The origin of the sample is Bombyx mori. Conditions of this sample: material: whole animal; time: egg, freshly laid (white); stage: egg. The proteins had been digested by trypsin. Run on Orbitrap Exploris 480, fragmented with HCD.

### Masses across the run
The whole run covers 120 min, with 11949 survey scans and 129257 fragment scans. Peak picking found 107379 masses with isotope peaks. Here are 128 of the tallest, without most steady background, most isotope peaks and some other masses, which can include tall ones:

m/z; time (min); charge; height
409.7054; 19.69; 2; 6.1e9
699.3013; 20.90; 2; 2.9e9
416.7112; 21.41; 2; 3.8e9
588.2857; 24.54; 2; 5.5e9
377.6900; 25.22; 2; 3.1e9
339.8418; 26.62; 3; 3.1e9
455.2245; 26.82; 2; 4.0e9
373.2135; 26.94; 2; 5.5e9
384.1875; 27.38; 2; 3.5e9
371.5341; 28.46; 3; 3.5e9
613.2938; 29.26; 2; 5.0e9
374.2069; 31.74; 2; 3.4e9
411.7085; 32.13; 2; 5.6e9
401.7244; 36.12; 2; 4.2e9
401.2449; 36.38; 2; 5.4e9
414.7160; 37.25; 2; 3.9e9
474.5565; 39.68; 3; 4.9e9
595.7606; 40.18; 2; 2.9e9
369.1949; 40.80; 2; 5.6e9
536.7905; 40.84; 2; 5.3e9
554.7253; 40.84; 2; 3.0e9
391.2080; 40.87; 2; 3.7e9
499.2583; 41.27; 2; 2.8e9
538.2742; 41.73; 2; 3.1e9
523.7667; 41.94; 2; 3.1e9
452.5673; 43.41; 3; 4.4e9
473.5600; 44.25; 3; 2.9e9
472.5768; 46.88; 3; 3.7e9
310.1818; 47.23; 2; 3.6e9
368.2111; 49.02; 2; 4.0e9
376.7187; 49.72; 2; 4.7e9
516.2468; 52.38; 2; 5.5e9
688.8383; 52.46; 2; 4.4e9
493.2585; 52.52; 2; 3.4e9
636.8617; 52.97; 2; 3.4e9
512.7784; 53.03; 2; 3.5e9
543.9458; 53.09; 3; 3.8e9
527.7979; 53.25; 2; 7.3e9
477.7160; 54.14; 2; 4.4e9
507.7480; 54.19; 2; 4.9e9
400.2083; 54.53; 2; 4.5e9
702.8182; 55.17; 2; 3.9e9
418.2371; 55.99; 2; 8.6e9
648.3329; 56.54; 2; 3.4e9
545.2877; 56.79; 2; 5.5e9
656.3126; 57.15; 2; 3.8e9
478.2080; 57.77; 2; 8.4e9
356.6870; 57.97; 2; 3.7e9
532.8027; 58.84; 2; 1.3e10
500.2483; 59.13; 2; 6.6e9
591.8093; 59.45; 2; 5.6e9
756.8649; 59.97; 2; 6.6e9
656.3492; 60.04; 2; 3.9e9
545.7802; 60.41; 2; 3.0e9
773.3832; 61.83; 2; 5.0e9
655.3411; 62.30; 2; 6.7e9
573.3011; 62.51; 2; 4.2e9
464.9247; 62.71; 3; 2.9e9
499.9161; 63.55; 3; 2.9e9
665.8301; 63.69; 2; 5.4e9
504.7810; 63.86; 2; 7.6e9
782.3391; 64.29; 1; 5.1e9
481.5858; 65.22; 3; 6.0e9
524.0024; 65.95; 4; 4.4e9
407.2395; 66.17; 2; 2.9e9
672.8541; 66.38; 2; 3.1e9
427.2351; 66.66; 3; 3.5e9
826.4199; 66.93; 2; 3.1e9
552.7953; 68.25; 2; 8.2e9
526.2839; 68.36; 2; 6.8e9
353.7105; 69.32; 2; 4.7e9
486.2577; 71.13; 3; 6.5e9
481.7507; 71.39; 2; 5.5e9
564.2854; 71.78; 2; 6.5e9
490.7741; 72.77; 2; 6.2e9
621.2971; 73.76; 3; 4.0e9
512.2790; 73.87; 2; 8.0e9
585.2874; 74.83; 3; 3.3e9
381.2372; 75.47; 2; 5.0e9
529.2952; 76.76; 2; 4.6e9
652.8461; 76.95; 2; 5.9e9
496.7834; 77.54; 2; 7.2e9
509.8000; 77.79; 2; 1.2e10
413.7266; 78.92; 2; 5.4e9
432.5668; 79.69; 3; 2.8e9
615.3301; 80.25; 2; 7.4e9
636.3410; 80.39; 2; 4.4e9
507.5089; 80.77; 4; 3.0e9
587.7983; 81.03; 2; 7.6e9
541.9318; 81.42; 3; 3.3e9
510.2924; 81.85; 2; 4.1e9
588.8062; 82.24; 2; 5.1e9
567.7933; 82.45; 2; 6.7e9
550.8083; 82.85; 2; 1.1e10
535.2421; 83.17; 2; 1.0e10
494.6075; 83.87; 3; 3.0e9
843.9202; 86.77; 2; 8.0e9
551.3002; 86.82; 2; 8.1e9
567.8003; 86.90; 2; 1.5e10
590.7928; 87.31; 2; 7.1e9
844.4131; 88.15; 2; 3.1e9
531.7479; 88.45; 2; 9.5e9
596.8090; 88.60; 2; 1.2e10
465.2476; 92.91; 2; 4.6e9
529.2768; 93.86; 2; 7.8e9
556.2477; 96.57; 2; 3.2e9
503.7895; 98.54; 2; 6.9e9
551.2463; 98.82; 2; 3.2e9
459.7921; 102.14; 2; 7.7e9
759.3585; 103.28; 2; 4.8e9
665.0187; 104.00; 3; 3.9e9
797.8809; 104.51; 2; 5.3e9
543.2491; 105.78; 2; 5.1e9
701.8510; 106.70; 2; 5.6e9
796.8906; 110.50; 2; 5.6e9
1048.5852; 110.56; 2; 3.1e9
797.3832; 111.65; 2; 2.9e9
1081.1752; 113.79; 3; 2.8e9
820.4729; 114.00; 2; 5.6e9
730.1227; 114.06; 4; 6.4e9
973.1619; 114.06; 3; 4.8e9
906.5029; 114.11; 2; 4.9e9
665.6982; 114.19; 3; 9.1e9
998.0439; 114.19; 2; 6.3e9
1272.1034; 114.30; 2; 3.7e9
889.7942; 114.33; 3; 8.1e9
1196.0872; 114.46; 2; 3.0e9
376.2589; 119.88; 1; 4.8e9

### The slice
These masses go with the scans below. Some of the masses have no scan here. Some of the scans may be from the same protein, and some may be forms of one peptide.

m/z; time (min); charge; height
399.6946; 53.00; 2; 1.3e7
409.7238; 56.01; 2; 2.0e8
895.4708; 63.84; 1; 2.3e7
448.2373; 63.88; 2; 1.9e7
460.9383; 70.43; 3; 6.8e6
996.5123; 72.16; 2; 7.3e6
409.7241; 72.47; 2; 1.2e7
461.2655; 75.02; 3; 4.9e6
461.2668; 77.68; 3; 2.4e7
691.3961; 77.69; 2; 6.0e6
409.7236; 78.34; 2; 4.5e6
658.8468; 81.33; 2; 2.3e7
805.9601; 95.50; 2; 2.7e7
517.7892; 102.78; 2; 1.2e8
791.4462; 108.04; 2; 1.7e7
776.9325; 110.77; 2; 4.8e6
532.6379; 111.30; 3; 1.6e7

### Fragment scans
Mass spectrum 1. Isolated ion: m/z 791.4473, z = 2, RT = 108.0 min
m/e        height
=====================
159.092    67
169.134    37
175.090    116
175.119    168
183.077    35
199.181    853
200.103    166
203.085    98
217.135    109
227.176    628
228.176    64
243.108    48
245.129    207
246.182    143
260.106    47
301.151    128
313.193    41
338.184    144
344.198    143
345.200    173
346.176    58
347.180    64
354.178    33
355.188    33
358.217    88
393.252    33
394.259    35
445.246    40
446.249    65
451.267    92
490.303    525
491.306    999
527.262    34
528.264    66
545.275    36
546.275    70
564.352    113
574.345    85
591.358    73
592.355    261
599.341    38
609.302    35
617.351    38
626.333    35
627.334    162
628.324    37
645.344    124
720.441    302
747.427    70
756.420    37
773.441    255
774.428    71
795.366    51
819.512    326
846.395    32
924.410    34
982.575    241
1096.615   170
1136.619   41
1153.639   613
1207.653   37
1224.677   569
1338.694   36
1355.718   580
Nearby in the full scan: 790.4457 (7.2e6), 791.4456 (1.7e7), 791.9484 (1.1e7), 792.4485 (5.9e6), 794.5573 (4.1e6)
Proposed peptide: LIMAGNYVK[Formyl]IIYR (prob. 0.45) or LIMAGNYVK[Formyl]LIYR (prob. 0.45)
Leucine and isoleucine cannot be told apart here.
Source protein: Low molecular mass lipoprotein PBMHP-12 (P09335)
Ions assigned (top candidate): 175.090: int MA-CO; 175.119: y1; 199.181: a2; 203.085: int MA; 227.176: b2; 243.108: int AGN; 260.106: int MAG; 338.184: y2; 358.217: b3; 451.267: y3; 564.352: y4; 720.441: y5; 819.512: y6; 982.575: y7; 1096.615: y8; 1136.619: y9-NH3; 1153.639: y9; 1207.653: y10-NH3; 1224.677: y10; 1338.694: y11-NH3; 1355.718: y11

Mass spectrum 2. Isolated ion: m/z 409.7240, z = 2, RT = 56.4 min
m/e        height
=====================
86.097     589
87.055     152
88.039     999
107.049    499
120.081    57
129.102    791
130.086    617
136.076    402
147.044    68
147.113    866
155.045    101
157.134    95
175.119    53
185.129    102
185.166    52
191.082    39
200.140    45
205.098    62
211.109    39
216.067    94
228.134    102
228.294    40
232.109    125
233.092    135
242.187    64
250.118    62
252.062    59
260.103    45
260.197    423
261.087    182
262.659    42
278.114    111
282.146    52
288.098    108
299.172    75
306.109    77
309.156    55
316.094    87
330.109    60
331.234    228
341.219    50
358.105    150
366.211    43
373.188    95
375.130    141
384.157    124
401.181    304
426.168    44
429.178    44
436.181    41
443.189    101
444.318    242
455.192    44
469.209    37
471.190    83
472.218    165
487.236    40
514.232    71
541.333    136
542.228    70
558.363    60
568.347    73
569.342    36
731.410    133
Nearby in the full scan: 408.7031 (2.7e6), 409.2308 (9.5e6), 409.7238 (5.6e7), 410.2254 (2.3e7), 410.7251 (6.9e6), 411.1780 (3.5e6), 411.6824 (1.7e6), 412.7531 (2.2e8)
Proposed peptide: NYN[Ammonia-loss]LALK (prob. 0.50) or N[Ammonia-loss]YNLALK (prob. 0.25)
Localization is not certain.
Source protein: Low molecular mass lipoprotein PBMHP-12 (P09335) (or a close relative), if the peptide is right
Ions assigned (top candidate): 86.097: L/I immonium; 87.055: a1; 129.102: y1-H2O; 130.086: y1-NH3; 136.076: Y immonium; 147.113: y1; 157.134: int LA-CO; 185.129: int LA; 211.109: int N[Ammonia-loss]L; 242.187: y2-H2O; 250.118: a2; 260.103: b2-H2O; 260.197: y2; 261.087: b2-NH3; 262.659: y5-NH3 2+; 278.114: b2; 282.146: int N[Ammonia-loss]LA; 331.234: y3; 358.105: b3-NH3; 375.130: b3; 444.318: y4; 471.190: b4-NH3; 541.333: y5; 542.228: b5-NH3

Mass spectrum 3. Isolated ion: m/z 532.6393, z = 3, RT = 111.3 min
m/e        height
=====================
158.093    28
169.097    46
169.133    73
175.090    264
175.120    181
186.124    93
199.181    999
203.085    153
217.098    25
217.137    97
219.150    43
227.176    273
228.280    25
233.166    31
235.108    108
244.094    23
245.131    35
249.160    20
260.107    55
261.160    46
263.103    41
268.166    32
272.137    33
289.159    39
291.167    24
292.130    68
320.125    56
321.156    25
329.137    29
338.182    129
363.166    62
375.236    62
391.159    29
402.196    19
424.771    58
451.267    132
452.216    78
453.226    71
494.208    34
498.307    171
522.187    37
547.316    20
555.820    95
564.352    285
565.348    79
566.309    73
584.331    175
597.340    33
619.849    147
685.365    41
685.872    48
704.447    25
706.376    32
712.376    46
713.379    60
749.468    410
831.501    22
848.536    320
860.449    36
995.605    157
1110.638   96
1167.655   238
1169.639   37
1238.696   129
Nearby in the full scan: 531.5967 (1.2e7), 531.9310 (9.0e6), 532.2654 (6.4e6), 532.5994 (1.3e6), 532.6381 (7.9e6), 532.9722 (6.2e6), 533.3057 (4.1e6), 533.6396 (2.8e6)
Proposed peptide: no reliable match

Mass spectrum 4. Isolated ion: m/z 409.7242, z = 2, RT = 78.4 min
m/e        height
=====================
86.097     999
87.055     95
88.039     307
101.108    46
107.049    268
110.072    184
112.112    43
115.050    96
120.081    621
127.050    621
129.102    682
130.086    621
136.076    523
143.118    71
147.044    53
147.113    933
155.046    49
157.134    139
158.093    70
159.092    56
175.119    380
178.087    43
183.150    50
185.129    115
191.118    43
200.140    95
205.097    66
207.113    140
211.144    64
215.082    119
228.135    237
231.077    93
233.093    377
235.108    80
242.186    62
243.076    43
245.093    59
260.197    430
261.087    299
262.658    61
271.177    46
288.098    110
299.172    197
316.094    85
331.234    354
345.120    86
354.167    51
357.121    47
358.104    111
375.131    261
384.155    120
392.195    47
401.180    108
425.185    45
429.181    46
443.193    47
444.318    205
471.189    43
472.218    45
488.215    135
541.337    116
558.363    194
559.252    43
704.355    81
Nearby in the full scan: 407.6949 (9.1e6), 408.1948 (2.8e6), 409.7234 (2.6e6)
Proposed peptide: N[Ammonia-loss]YNLALK (prob. 0.70)
Source protein: Low molecular mass lipoprotein PBMHP-12 (P09335) (or a close relative), if the peptide is right
Ions assigned: 86.097: L/I immonium; 87.055: N immonium; 101.108: K immonium; 129.102: y1-H2O; 130.086: y1-NH3; 136.076: Y immonium; 147.113: y1; 157.134: int LA-CO; 185.129: int LA; 200.140: int NL-CO; 228.135: int NL; 233.093: a2; 242.186: y2-H2O; 243.076: b2-H2O; 260.197: y2; 261.087: b2; 299.172: int NLA; 331.234: y3; 357.121: b3-H2O; 358.104: b3-NH3; 375.131: b3; 444.318: y4; 471.189: b4-NH3; 488.215: b4; 541.337: y5-NH3; 558.363: y5; 559.252: b5

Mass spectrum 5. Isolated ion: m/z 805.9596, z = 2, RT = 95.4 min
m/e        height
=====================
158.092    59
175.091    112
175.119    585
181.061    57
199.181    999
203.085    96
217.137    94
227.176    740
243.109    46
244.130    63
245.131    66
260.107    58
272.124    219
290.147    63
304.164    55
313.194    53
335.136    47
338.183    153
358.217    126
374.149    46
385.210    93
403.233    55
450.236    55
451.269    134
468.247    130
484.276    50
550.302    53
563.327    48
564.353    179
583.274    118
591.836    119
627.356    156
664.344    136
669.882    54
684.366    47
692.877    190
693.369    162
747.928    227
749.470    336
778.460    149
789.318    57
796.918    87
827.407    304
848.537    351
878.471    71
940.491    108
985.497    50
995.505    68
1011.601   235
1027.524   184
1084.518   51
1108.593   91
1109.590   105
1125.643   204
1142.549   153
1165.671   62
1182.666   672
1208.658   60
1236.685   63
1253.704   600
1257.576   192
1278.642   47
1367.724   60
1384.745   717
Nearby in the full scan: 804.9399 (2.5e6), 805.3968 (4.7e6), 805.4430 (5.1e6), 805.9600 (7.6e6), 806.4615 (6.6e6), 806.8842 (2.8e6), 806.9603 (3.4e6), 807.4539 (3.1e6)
Proposed peptide: LIMAGNYVK[Carbamidomethyl]IIYR (prob. 0.45) or LIMAGNYVK[Carbamidomethyl]LIYR (prob. 0.45)
Leucine and isoleucine cannot be told apart here.
Source protein: Low molecular mass lipoprotein PBMHP-12 (P09335)
Ions assigned (top candidate): 158.092: y1-NH3; 175.091: int MA-CO; 175.119: y1; 199.181: a2; 203.085: int MA; 217.137: int IM-CO; 227.176: b2; 243.109: int AGN; 245.131: int IM; 260.107: int MAG; 335.136: int GNY; 338.183: y2; 358.217: b3; 374.149: int MAGN; 451.269: y3; 563.327: y8 2+; 564.353: y4; 591.836: y9 2+; 627.356: y10 2+; 684.366: y11-NH3 2+; 692.877: y11 2+; 749.470: y5; 848.537: y6; 1011.601: y7; 1125.643: y8; 1182.666: y9; 1236.685: y10-NH3; 1253.704: y10; 1367.724: y11-NH3; 1384.745: y11

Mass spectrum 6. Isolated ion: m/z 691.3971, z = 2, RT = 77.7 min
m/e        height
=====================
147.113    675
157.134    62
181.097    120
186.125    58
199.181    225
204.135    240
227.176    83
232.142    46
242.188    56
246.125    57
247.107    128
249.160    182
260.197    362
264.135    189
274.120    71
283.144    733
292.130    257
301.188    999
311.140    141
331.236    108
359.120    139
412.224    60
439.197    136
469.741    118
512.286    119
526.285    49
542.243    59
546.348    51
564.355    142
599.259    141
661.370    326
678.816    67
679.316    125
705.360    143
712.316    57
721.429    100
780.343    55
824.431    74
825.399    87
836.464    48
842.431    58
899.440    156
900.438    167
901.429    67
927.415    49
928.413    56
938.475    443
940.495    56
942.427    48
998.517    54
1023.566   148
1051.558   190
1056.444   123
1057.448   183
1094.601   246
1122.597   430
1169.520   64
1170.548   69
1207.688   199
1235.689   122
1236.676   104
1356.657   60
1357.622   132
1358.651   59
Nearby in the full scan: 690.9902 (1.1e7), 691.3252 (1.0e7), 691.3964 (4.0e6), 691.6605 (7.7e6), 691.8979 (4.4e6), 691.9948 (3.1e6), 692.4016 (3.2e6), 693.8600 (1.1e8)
Proposed peptide: LIYRN[Deamidated]YNLALK (prob. 0.50) or IIYRN[Deamidated]YNLALK (prob. 0.50)
Leucine and isoleucine cannot be told apart here.
Source protein: Low molecular mass lipoprotein PBMHP-12 (P09335) (or a close relative)
Ions assigned (top candidate): 147.113: y1; 199.181: a2; 227.176: b2; 242.188: y2-H2O; 260.197: y2; 331.236: y3; 469.741: b7 2+; 526.285: b8 2+; 546.348: b4; 661.370: b5; 721.429: y6; 824.431: b6; 836.464: y7; 938.475: b7; 1023.566: a8; 1051.558: b8; 1094.601: a9; 1122.597: b9; 1207.688: a10; 1235.689: b10

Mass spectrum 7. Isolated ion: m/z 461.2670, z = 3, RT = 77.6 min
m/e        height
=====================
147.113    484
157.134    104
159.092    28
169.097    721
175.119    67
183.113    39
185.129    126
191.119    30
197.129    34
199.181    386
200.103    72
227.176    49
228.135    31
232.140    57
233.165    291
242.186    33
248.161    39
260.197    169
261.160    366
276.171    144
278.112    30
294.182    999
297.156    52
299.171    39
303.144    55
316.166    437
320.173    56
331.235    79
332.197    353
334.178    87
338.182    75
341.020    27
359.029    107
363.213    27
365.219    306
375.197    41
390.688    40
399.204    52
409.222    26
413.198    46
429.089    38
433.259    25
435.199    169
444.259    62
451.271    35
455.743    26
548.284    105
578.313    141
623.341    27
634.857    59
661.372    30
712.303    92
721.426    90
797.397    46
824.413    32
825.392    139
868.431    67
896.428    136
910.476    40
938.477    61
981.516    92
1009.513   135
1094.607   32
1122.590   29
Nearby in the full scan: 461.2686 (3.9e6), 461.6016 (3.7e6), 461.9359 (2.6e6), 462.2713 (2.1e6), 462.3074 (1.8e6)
Proposed peptide: LIYRN[Deamidated]YNLALK (prob. 0.50) or IIYRN[Deamidated]YNLALK (prob. 0.50)
Leucine and isoleucine cannot be told apart here.
Source protein: Low molecular mass lipoprotein PBMHP-12 (P09335) (or a close relative)
Ions assigned (top candidate): 147.113: y1; 199.181: a2; 227.176: b2; 242.186: y2-H2O; 260.197: y2; 331.235: y3; 578.313: y9 2+; 634.857: y10 2+; 661.372: b5; 721.426: y6; 910.476: a7; 938.477: b7; 1094.607: a9; 1122.590: b9

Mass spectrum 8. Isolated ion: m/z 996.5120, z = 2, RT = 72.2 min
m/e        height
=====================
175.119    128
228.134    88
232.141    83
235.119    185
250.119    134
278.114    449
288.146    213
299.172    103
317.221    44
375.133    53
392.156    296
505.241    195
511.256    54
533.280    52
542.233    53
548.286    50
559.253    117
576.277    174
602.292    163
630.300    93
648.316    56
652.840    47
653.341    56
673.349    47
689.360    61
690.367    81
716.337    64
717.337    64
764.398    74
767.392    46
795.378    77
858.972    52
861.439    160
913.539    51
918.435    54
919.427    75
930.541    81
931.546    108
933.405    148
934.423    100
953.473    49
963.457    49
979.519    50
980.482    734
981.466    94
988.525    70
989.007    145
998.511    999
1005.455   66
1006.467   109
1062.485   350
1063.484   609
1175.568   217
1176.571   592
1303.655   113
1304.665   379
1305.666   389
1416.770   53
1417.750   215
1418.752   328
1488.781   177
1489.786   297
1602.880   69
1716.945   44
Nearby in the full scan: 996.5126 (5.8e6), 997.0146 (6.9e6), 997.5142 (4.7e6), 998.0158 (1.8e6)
Proposed peptide: NYNLALKLGSTTNPSNER (prob. 0.99)
Source protein: Low molecular mass lipoprotein PBMHP-12 (P09335)
Ions assigned: 175.119: y1; 250.119: a2; 278.114: b2; 299.172: int NLA; 375.133: b3-NH3; 392.156: b3; 505.241: b4; 548.286: a5; 559.253: b5-NH3; 576.277: b5; 602.292: y5; 689.360: b6; 716.337: y6; 918.435: y8; 930.541: b8; 1005.455: y9; 1062.485: y10; 1175.568: y11; 1303.655: y12

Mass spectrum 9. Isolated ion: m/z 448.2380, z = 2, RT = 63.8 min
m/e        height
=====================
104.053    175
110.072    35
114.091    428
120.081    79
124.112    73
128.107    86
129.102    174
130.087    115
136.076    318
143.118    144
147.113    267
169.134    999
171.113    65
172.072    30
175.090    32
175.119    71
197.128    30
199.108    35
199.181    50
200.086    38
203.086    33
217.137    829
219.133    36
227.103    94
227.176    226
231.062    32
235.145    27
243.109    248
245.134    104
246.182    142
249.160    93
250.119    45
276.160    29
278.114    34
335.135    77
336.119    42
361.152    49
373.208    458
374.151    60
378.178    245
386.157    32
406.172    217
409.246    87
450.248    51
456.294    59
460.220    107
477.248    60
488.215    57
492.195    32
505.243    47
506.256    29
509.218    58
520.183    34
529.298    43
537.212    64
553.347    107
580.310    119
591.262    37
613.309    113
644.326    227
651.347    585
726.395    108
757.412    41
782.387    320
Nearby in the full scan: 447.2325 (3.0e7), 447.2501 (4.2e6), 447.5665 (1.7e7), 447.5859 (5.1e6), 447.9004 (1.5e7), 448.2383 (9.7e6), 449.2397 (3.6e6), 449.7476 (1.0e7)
Proposed peptide: IMAGNYVK (prob. 0.99)
Source protein: Low molecular mass lipoprotein PBMHP-12 (P09335)
Ions assigned: 104.053: M immonium; 129.102: y1-H2O; 130.087: y1-NH3; 136.076: Y immonium; 147.113: y1; 217.137: a2; 243.109: int AGN; 245.134: b2; 246.182: y2; 335.135: int GNY; 374.151: int MAGN; 406.172: int AGNY; 409.246: y3; 580.310: y5; 651.347: y6; 782.387: y7

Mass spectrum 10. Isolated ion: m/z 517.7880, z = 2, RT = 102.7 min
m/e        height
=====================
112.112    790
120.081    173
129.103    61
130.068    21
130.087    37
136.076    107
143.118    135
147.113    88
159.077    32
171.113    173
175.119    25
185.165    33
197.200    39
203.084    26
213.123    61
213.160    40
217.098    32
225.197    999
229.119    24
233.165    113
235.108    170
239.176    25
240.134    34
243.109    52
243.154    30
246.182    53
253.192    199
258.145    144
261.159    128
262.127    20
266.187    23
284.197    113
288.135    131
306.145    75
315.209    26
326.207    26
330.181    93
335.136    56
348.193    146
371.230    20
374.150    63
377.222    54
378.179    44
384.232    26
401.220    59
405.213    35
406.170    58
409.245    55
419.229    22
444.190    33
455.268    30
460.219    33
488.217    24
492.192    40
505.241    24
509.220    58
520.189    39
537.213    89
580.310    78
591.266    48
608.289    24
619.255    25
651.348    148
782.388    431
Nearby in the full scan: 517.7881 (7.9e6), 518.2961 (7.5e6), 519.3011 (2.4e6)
Against scan 9, this peptide measures about 139.10 Da heavier. Shared peaks include scan 9's y1, y2, y3, y5, y6 and y7. Moved by the same mass: scan 9's b2 to 384.232 (b3 here).
Proposed peptide: [Delta:H(2)C(2)]-LIMAGNYVK (prob. 0.85)
Source protein: Low molecular mass lipoprotein PBMHP-12 (P09335)
Ions assigned: 112.112: a1; 129.103: y1-H2O; 130.087: y1-NH3; 136.076: Y immonium; 147.113: y1; 203.084: int MA; 225.197: a2; 243.109: int AGN; 246.182: y2; 253.192: b2; 335.136: int GNY; 374.150: int MAGN; 384.232: b3; 406.170: int AGNY; 409.245: y3; 455.268: b4; 580.310: y5; 651.348: y6; 782.388: y7

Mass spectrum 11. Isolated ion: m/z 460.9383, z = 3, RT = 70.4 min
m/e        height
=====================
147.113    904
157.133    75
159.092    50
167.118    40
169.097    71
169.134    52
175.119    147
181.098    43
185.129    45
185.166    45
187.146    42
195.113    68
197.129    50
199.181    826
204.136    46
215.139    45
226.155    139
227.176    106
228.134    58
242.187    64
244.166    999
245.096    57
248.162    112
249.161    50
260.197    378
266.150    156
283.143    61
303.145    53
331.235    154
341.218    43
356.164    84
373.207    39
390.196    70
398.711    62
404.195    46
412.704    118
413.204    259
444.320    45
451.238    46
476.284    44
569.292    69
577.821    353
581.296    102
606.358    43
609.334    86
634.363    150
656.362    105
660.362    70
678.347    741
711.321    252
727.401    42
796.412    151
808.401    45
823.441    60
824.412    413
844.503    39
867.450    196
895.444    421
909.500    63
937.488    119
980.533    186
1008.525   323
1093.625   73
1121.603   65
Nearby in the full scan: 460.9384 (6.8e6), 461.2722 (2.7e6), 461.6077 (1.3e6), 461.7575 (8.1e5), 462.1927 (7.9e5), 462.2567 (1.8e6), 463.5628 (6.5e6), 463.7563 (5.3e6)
Proposed peptide: LIYRNYNLALK (prob. 0.50) or IIYRNYNLALK (prob. 0.50)
Leucine and isoleucine cannot be told apart here.
Source protein: Low molecular mass lipoprotein PBMHP-12 (P09335) (or a close relative)
Ions assigned (top candidate): 147.113: y1; 199.181: a2; 227.176: b2; 242.187: y2-H2O; 260.197: y2; 331.235: y3; 444.320: y4; 577.821: y9 2+; 609.334: b10-NH3 2+; 634.363: y10 2+; 823.441: b6; 909.500: a7; 937.488: b7; 1093.625: a9; 1121.603: b9

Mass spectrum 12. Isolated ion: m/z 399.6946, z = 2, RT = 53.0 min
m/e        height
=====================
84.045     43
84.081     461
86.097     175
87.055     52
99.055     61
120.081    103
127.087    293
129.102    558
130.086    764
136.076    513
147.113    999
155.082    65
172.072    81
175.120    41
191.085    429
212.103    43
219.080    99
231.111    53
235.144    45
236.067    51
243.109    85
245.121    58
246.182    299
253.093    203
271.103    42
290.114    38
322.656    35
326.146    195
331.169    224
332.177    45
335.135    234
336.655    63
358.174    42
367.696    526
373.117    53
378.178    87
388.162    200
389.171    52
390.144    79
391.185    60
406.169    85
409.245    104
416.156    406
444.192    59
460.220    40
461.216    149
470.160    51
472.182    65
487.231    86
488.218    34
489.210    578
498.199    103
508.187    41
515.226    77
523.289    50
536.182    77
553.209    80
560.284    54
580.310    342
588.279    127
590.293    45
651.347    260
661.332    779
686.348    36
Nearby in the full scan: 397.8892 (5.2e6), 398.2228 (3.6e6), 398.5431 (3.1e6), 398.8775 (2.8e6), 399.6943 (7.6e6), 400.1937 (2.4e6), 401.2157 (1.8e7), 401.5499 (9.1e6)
Relative to scan 9, this peptide measures about 97.09 Da lighter. The peaks in common include that scan's y1, y2, y3, y5 and y6.
Proposed peptide: M[Oxidation]AGNYVK (prob. 0.99)
Source protein: Low molecular mass lipoprotein PBMHP-12 (P09335)
Ions assigned: 84.081: K-NH3 immonium; 87.055: N immonium; 129.102: y1-H2O; 130.086: y1-NH3; 136.076: Y immonium; 147.113: y1; 155.082: b2-CH4SO; 191.085: a2; 212.103: b3-CH4SO; 219.080: b2; 243.109: int AGN; 246.182: y2; 326.146: b4-CH4SO; 335.135: int GNY; 367.696: prec-CH4SO 2+; 373.117: b4-NH3; 390.144: b4; 391.185: prec-NH3 2+; 409.245: y3; 489.210: b5-CH4SO; 523.289: y4; 536.182: b5-NH3; 553.209: b5; 580.310: y5; 588.279: b6-CH4SO; 651.347: y6

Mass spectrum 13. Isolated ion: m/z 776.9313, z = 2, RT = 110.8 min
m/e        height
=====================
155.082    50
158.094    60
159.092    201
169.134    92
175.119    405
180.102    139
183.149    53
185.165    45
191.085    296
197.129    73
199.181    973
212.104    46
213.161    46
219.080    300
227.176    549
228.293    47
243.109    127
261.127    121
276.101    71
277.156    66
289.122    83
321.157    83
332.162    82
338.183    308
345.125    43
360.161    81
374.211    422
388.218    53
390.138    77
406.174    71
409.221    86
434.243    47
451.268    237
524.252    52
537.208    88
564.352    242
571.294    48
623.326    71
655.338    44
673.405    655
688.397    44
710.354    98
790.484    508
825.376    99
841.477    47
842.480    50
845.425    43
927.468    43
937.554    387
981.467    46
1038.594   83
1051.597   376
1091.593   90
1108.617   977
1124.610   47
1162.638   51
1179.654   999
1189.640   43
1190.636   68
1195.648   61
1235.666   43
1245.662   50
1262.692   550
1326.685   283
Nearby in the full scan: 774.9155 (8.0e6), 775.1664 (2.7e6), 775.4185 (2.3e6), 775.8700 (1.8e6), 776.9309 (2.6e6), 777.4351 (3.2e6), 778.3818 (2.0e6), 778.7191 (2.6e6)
Proposed peptide: none found

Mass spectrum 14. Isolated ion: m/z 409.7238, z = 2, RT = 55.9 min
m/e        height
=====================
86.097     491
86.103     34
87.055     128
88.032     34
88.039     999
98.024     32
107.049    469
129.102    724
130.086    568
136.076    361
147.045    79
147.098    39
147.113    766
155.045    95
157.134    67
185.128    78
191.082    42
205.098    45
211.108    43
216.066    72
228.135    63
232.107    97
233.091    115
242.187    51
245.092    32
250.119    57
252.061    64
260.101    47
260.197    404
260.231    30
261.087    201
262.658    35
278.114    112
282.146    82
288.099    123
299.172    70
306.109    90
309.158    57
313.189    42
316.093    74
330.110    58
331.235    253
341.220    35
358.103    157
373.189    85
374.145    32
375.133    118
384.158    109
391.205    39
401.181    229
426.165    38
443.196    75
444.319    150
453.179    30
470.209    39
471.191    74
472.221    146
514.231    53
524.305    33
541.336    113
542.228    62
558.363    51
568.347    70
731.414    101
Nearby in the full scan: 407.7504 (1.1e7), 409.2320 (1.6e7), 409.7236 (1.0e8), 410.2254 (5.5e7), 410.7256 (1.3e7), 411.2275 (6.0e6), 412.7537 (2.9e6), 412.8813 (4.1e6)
Proposed peptide: NYN[Ammonia-loss]LALK (prob. 0.50) or N[Ammonia-loss]YNLALK (prob. 0.20)
Localization is not certain.
Source protein: Low molecular mass lipoprotein PBMHP-12 (P09335) (or a close relative), if the peptide is right
Ions assigned (top candidate): 86.097: L/I immonium; 87.055: a1; 129.102: y1-H2O; 130.086: y1-NH3; 136.076: Y immonium; 147.113: y1; 157.134: int LA-CO; 185.128: int LA; 211.108: int N[Ammonia-loss]L; 242.187: y2-H2O; 250.119: a2; 260.101: b2-H2O; 260.197: y2; 261.087: b2-NH3; 262.658: y5-NH3 2+; 278.114: b2; 282.146: int N[Ammonia-loss]LA; 331.235: y3; 358.103: b3-NH3; 375.133: b3; 444.319: y4; 470.209: b4-H2O; 471.191: b4-NH3; 524.305: y5-NH3; 541.336: y5; 542.228: b5-NH3

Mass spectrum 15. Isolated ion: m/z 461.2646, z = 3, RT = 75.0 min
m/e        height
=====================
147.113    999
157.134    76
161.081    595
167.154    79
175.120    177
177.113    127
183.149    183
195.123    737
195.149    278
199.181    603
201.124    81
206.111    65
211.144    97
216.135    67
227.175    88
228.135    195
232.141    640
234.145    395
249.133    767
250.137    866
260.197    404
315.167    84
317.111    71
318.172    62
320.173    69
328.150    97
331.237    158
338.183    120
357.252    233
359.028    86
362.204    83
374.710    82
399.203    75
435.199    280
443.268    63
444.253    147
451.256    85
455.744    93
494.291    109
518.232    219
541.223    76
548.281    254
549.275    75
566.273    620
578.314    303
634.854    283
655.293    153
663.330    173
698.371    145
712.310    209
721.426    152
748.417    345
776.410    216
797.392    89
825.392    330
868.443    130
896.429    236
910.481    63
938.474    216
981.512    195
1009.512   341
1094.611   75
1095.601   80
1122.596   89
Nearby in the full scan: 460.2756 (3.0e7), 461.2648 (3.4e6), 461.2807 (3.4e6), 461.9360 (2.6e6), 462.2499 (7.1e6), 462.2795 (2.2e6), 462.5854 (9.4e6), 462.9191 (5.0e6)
Proposed peptide: LIYRN[Deamidated]YNLALK (prob. 0.45) or IIYRN[Deamidated]YNLALK (prob. 0.45) or LIYRNYN[Deamidated]LALK (prob. 0.10)
Source protein: Low molecular mass lipoprotein PBMHP-12 (P09335) (or a close relative)
Ions assigned (top candidate): 147.113: y1; 199.181: a2; 227.175: b2; 260.197: y2; 331.237: y3; 435.199: int YRN[Deamidated]; 548.281: int IYRN[Deamidated]; 578.314: y9 2+; 634.854: y10 2+; 721.426: y6; 910.481: a7; 938.474: b7; 1122.596: b9

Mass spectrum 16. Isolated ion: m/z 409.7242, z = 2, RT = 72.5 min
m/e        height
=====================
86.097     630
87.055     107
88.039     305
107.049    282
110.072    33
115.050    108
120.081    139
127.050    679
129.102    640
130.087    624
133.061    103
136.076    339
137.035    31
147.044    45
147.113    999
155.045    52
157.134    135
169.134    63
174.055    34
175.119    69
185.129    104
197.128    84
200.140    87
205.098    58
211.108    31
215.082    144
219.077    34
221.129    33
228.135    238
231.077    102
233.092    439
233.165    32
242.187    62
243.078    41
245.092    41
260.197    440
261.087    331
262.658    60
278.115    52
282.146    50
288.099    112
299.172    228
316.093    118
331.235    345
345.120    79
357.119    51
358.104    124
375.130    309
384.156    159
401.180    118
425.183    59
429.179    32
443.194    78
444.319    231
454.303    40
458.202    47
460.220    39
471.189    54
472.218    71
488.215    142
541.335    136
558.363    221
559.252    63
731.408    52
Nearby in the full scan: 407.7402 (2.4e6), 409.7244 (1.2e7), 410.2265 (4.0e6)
Proposed peptide: N[Ammonia-loss]YNLALK (prob. 0.50) or NYN[Ammonia-loss]LALK (prob. 0.20)
Localization is not certain.
Source protein: Low molecular mass lipoprotein PBMHP-12 (P09335) (or a close relative), if the peptide is right
Ions assigned (top candidate): 86.097: L/I immonium; 87.055: N immonium; 129.102: y1-H2O; 130.087: y1-NH3; 136.076: Y immonium; 147.113: y1; 157.134: int LA-CO; 185.129: int LA; 200.140: int NL-CO; 228.135: int NL; 233.092: a2; 242.187: y2-H2O; 243.078: b2-H2O; 260.197: y2; 261.087: b2; 278.115: int YN; 299.172: int NLA; 331.235: y3; 357.119: b3-H2O; 358.104: b3-NH3; 375.130: b3; 444.319: y4; 460.220: a4; 471.189: b4-NH3; 488.215: b4; 541.335: y5-NH3; 558.363: y5; 559.252: b5

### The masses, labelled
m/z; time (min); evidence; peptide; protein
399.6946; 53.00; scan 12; M[Oxidation]AGNYVK; Low molecular mass lipoprotein PBMHP-12 (P09335)
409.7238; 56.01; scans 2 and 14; NYN[Ammonia-loss]LALK (uncertain); Low molecular mass lipoprotein PBMHP-12 (P09335) (or a close relative), if the peptide is right
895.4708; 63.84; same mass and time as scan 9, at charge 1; IMAGNYVK; Low molecular mass lipoprotein PBMHP-12 (P09335)
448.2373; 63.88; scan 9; IMAGNYVK; Low molecular mass lipoprotein PBMHP-12 (P09335)
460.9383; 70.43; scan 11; LIYRNYNLALK (I or L uncertain); Low molecular mass lipoprotein PBMHP-12 (P09335) (or a close relative)
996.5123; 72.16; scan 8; NYNLALKLGSTTNPSNER; Low molecular mass lipoprotein PBMHP-12 (P09335)
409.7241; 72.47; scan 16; N[Ammonia-loss]YNLALK (uncertain); Low molecular mass lipoprotein PBMHP-12 (P09335) (or a close relative), if the peptide is right
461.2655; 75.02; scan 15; LIYRN[Deamidated]YNLALK (site uncertain); Low molecular mass lipoprotein PBMHP-12 (P09335) (or a close relative)
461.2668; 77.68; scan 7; LIYRN[Deamidated]YNLALK (I or L uncertain); Low molecular mass lipoprotein PBMHP-12 (P09335) (or a close relative)
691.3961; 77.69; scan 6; LIYRN[Deamidated]YNLALK (I or L uncertain); Low molecular mass lipoprotein PBMHP-12 (P09335) (or a close relative)
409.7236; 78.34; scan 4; N[Ammonia-loss]YNLALK (uncertain); Low molecular mass lipoprotein PBMHP-12 (P09335) (or a close relative), if the peptide is right
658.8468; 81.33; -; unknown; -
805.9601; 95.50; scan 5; LIMAGNYVK[Carbamidomethyl]IIYR (I or L uncertain); Low molecular mass lipoprotein PBMHP-12 (P09335)
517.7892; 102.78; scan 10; [Delta:H(2)C(2)]-LIMAGNYVK; Low molecular mass lipoprotein PBMHP-12 (P09335)
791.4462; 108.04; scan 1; LIMAGNYVK[Formyl]IIYR (I or L uncertain); Low molecular mass lipoprotein PBMHP-12 (P09335)
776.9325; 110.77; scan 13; unknown; -
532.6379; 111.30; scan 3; unknown; -

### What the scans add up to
- Scans 1, 5, 6, 7, 8, 9, 10, 11, 12 and 15: 6 peptides of Low molecular mass lipoprotein PBMHP-12 (P09335). These scans cover residues 106-136 of its 264 residues. 1 of the peptides could also come from a close relative. Scans 2, 4, 14 and 16 may belong here too.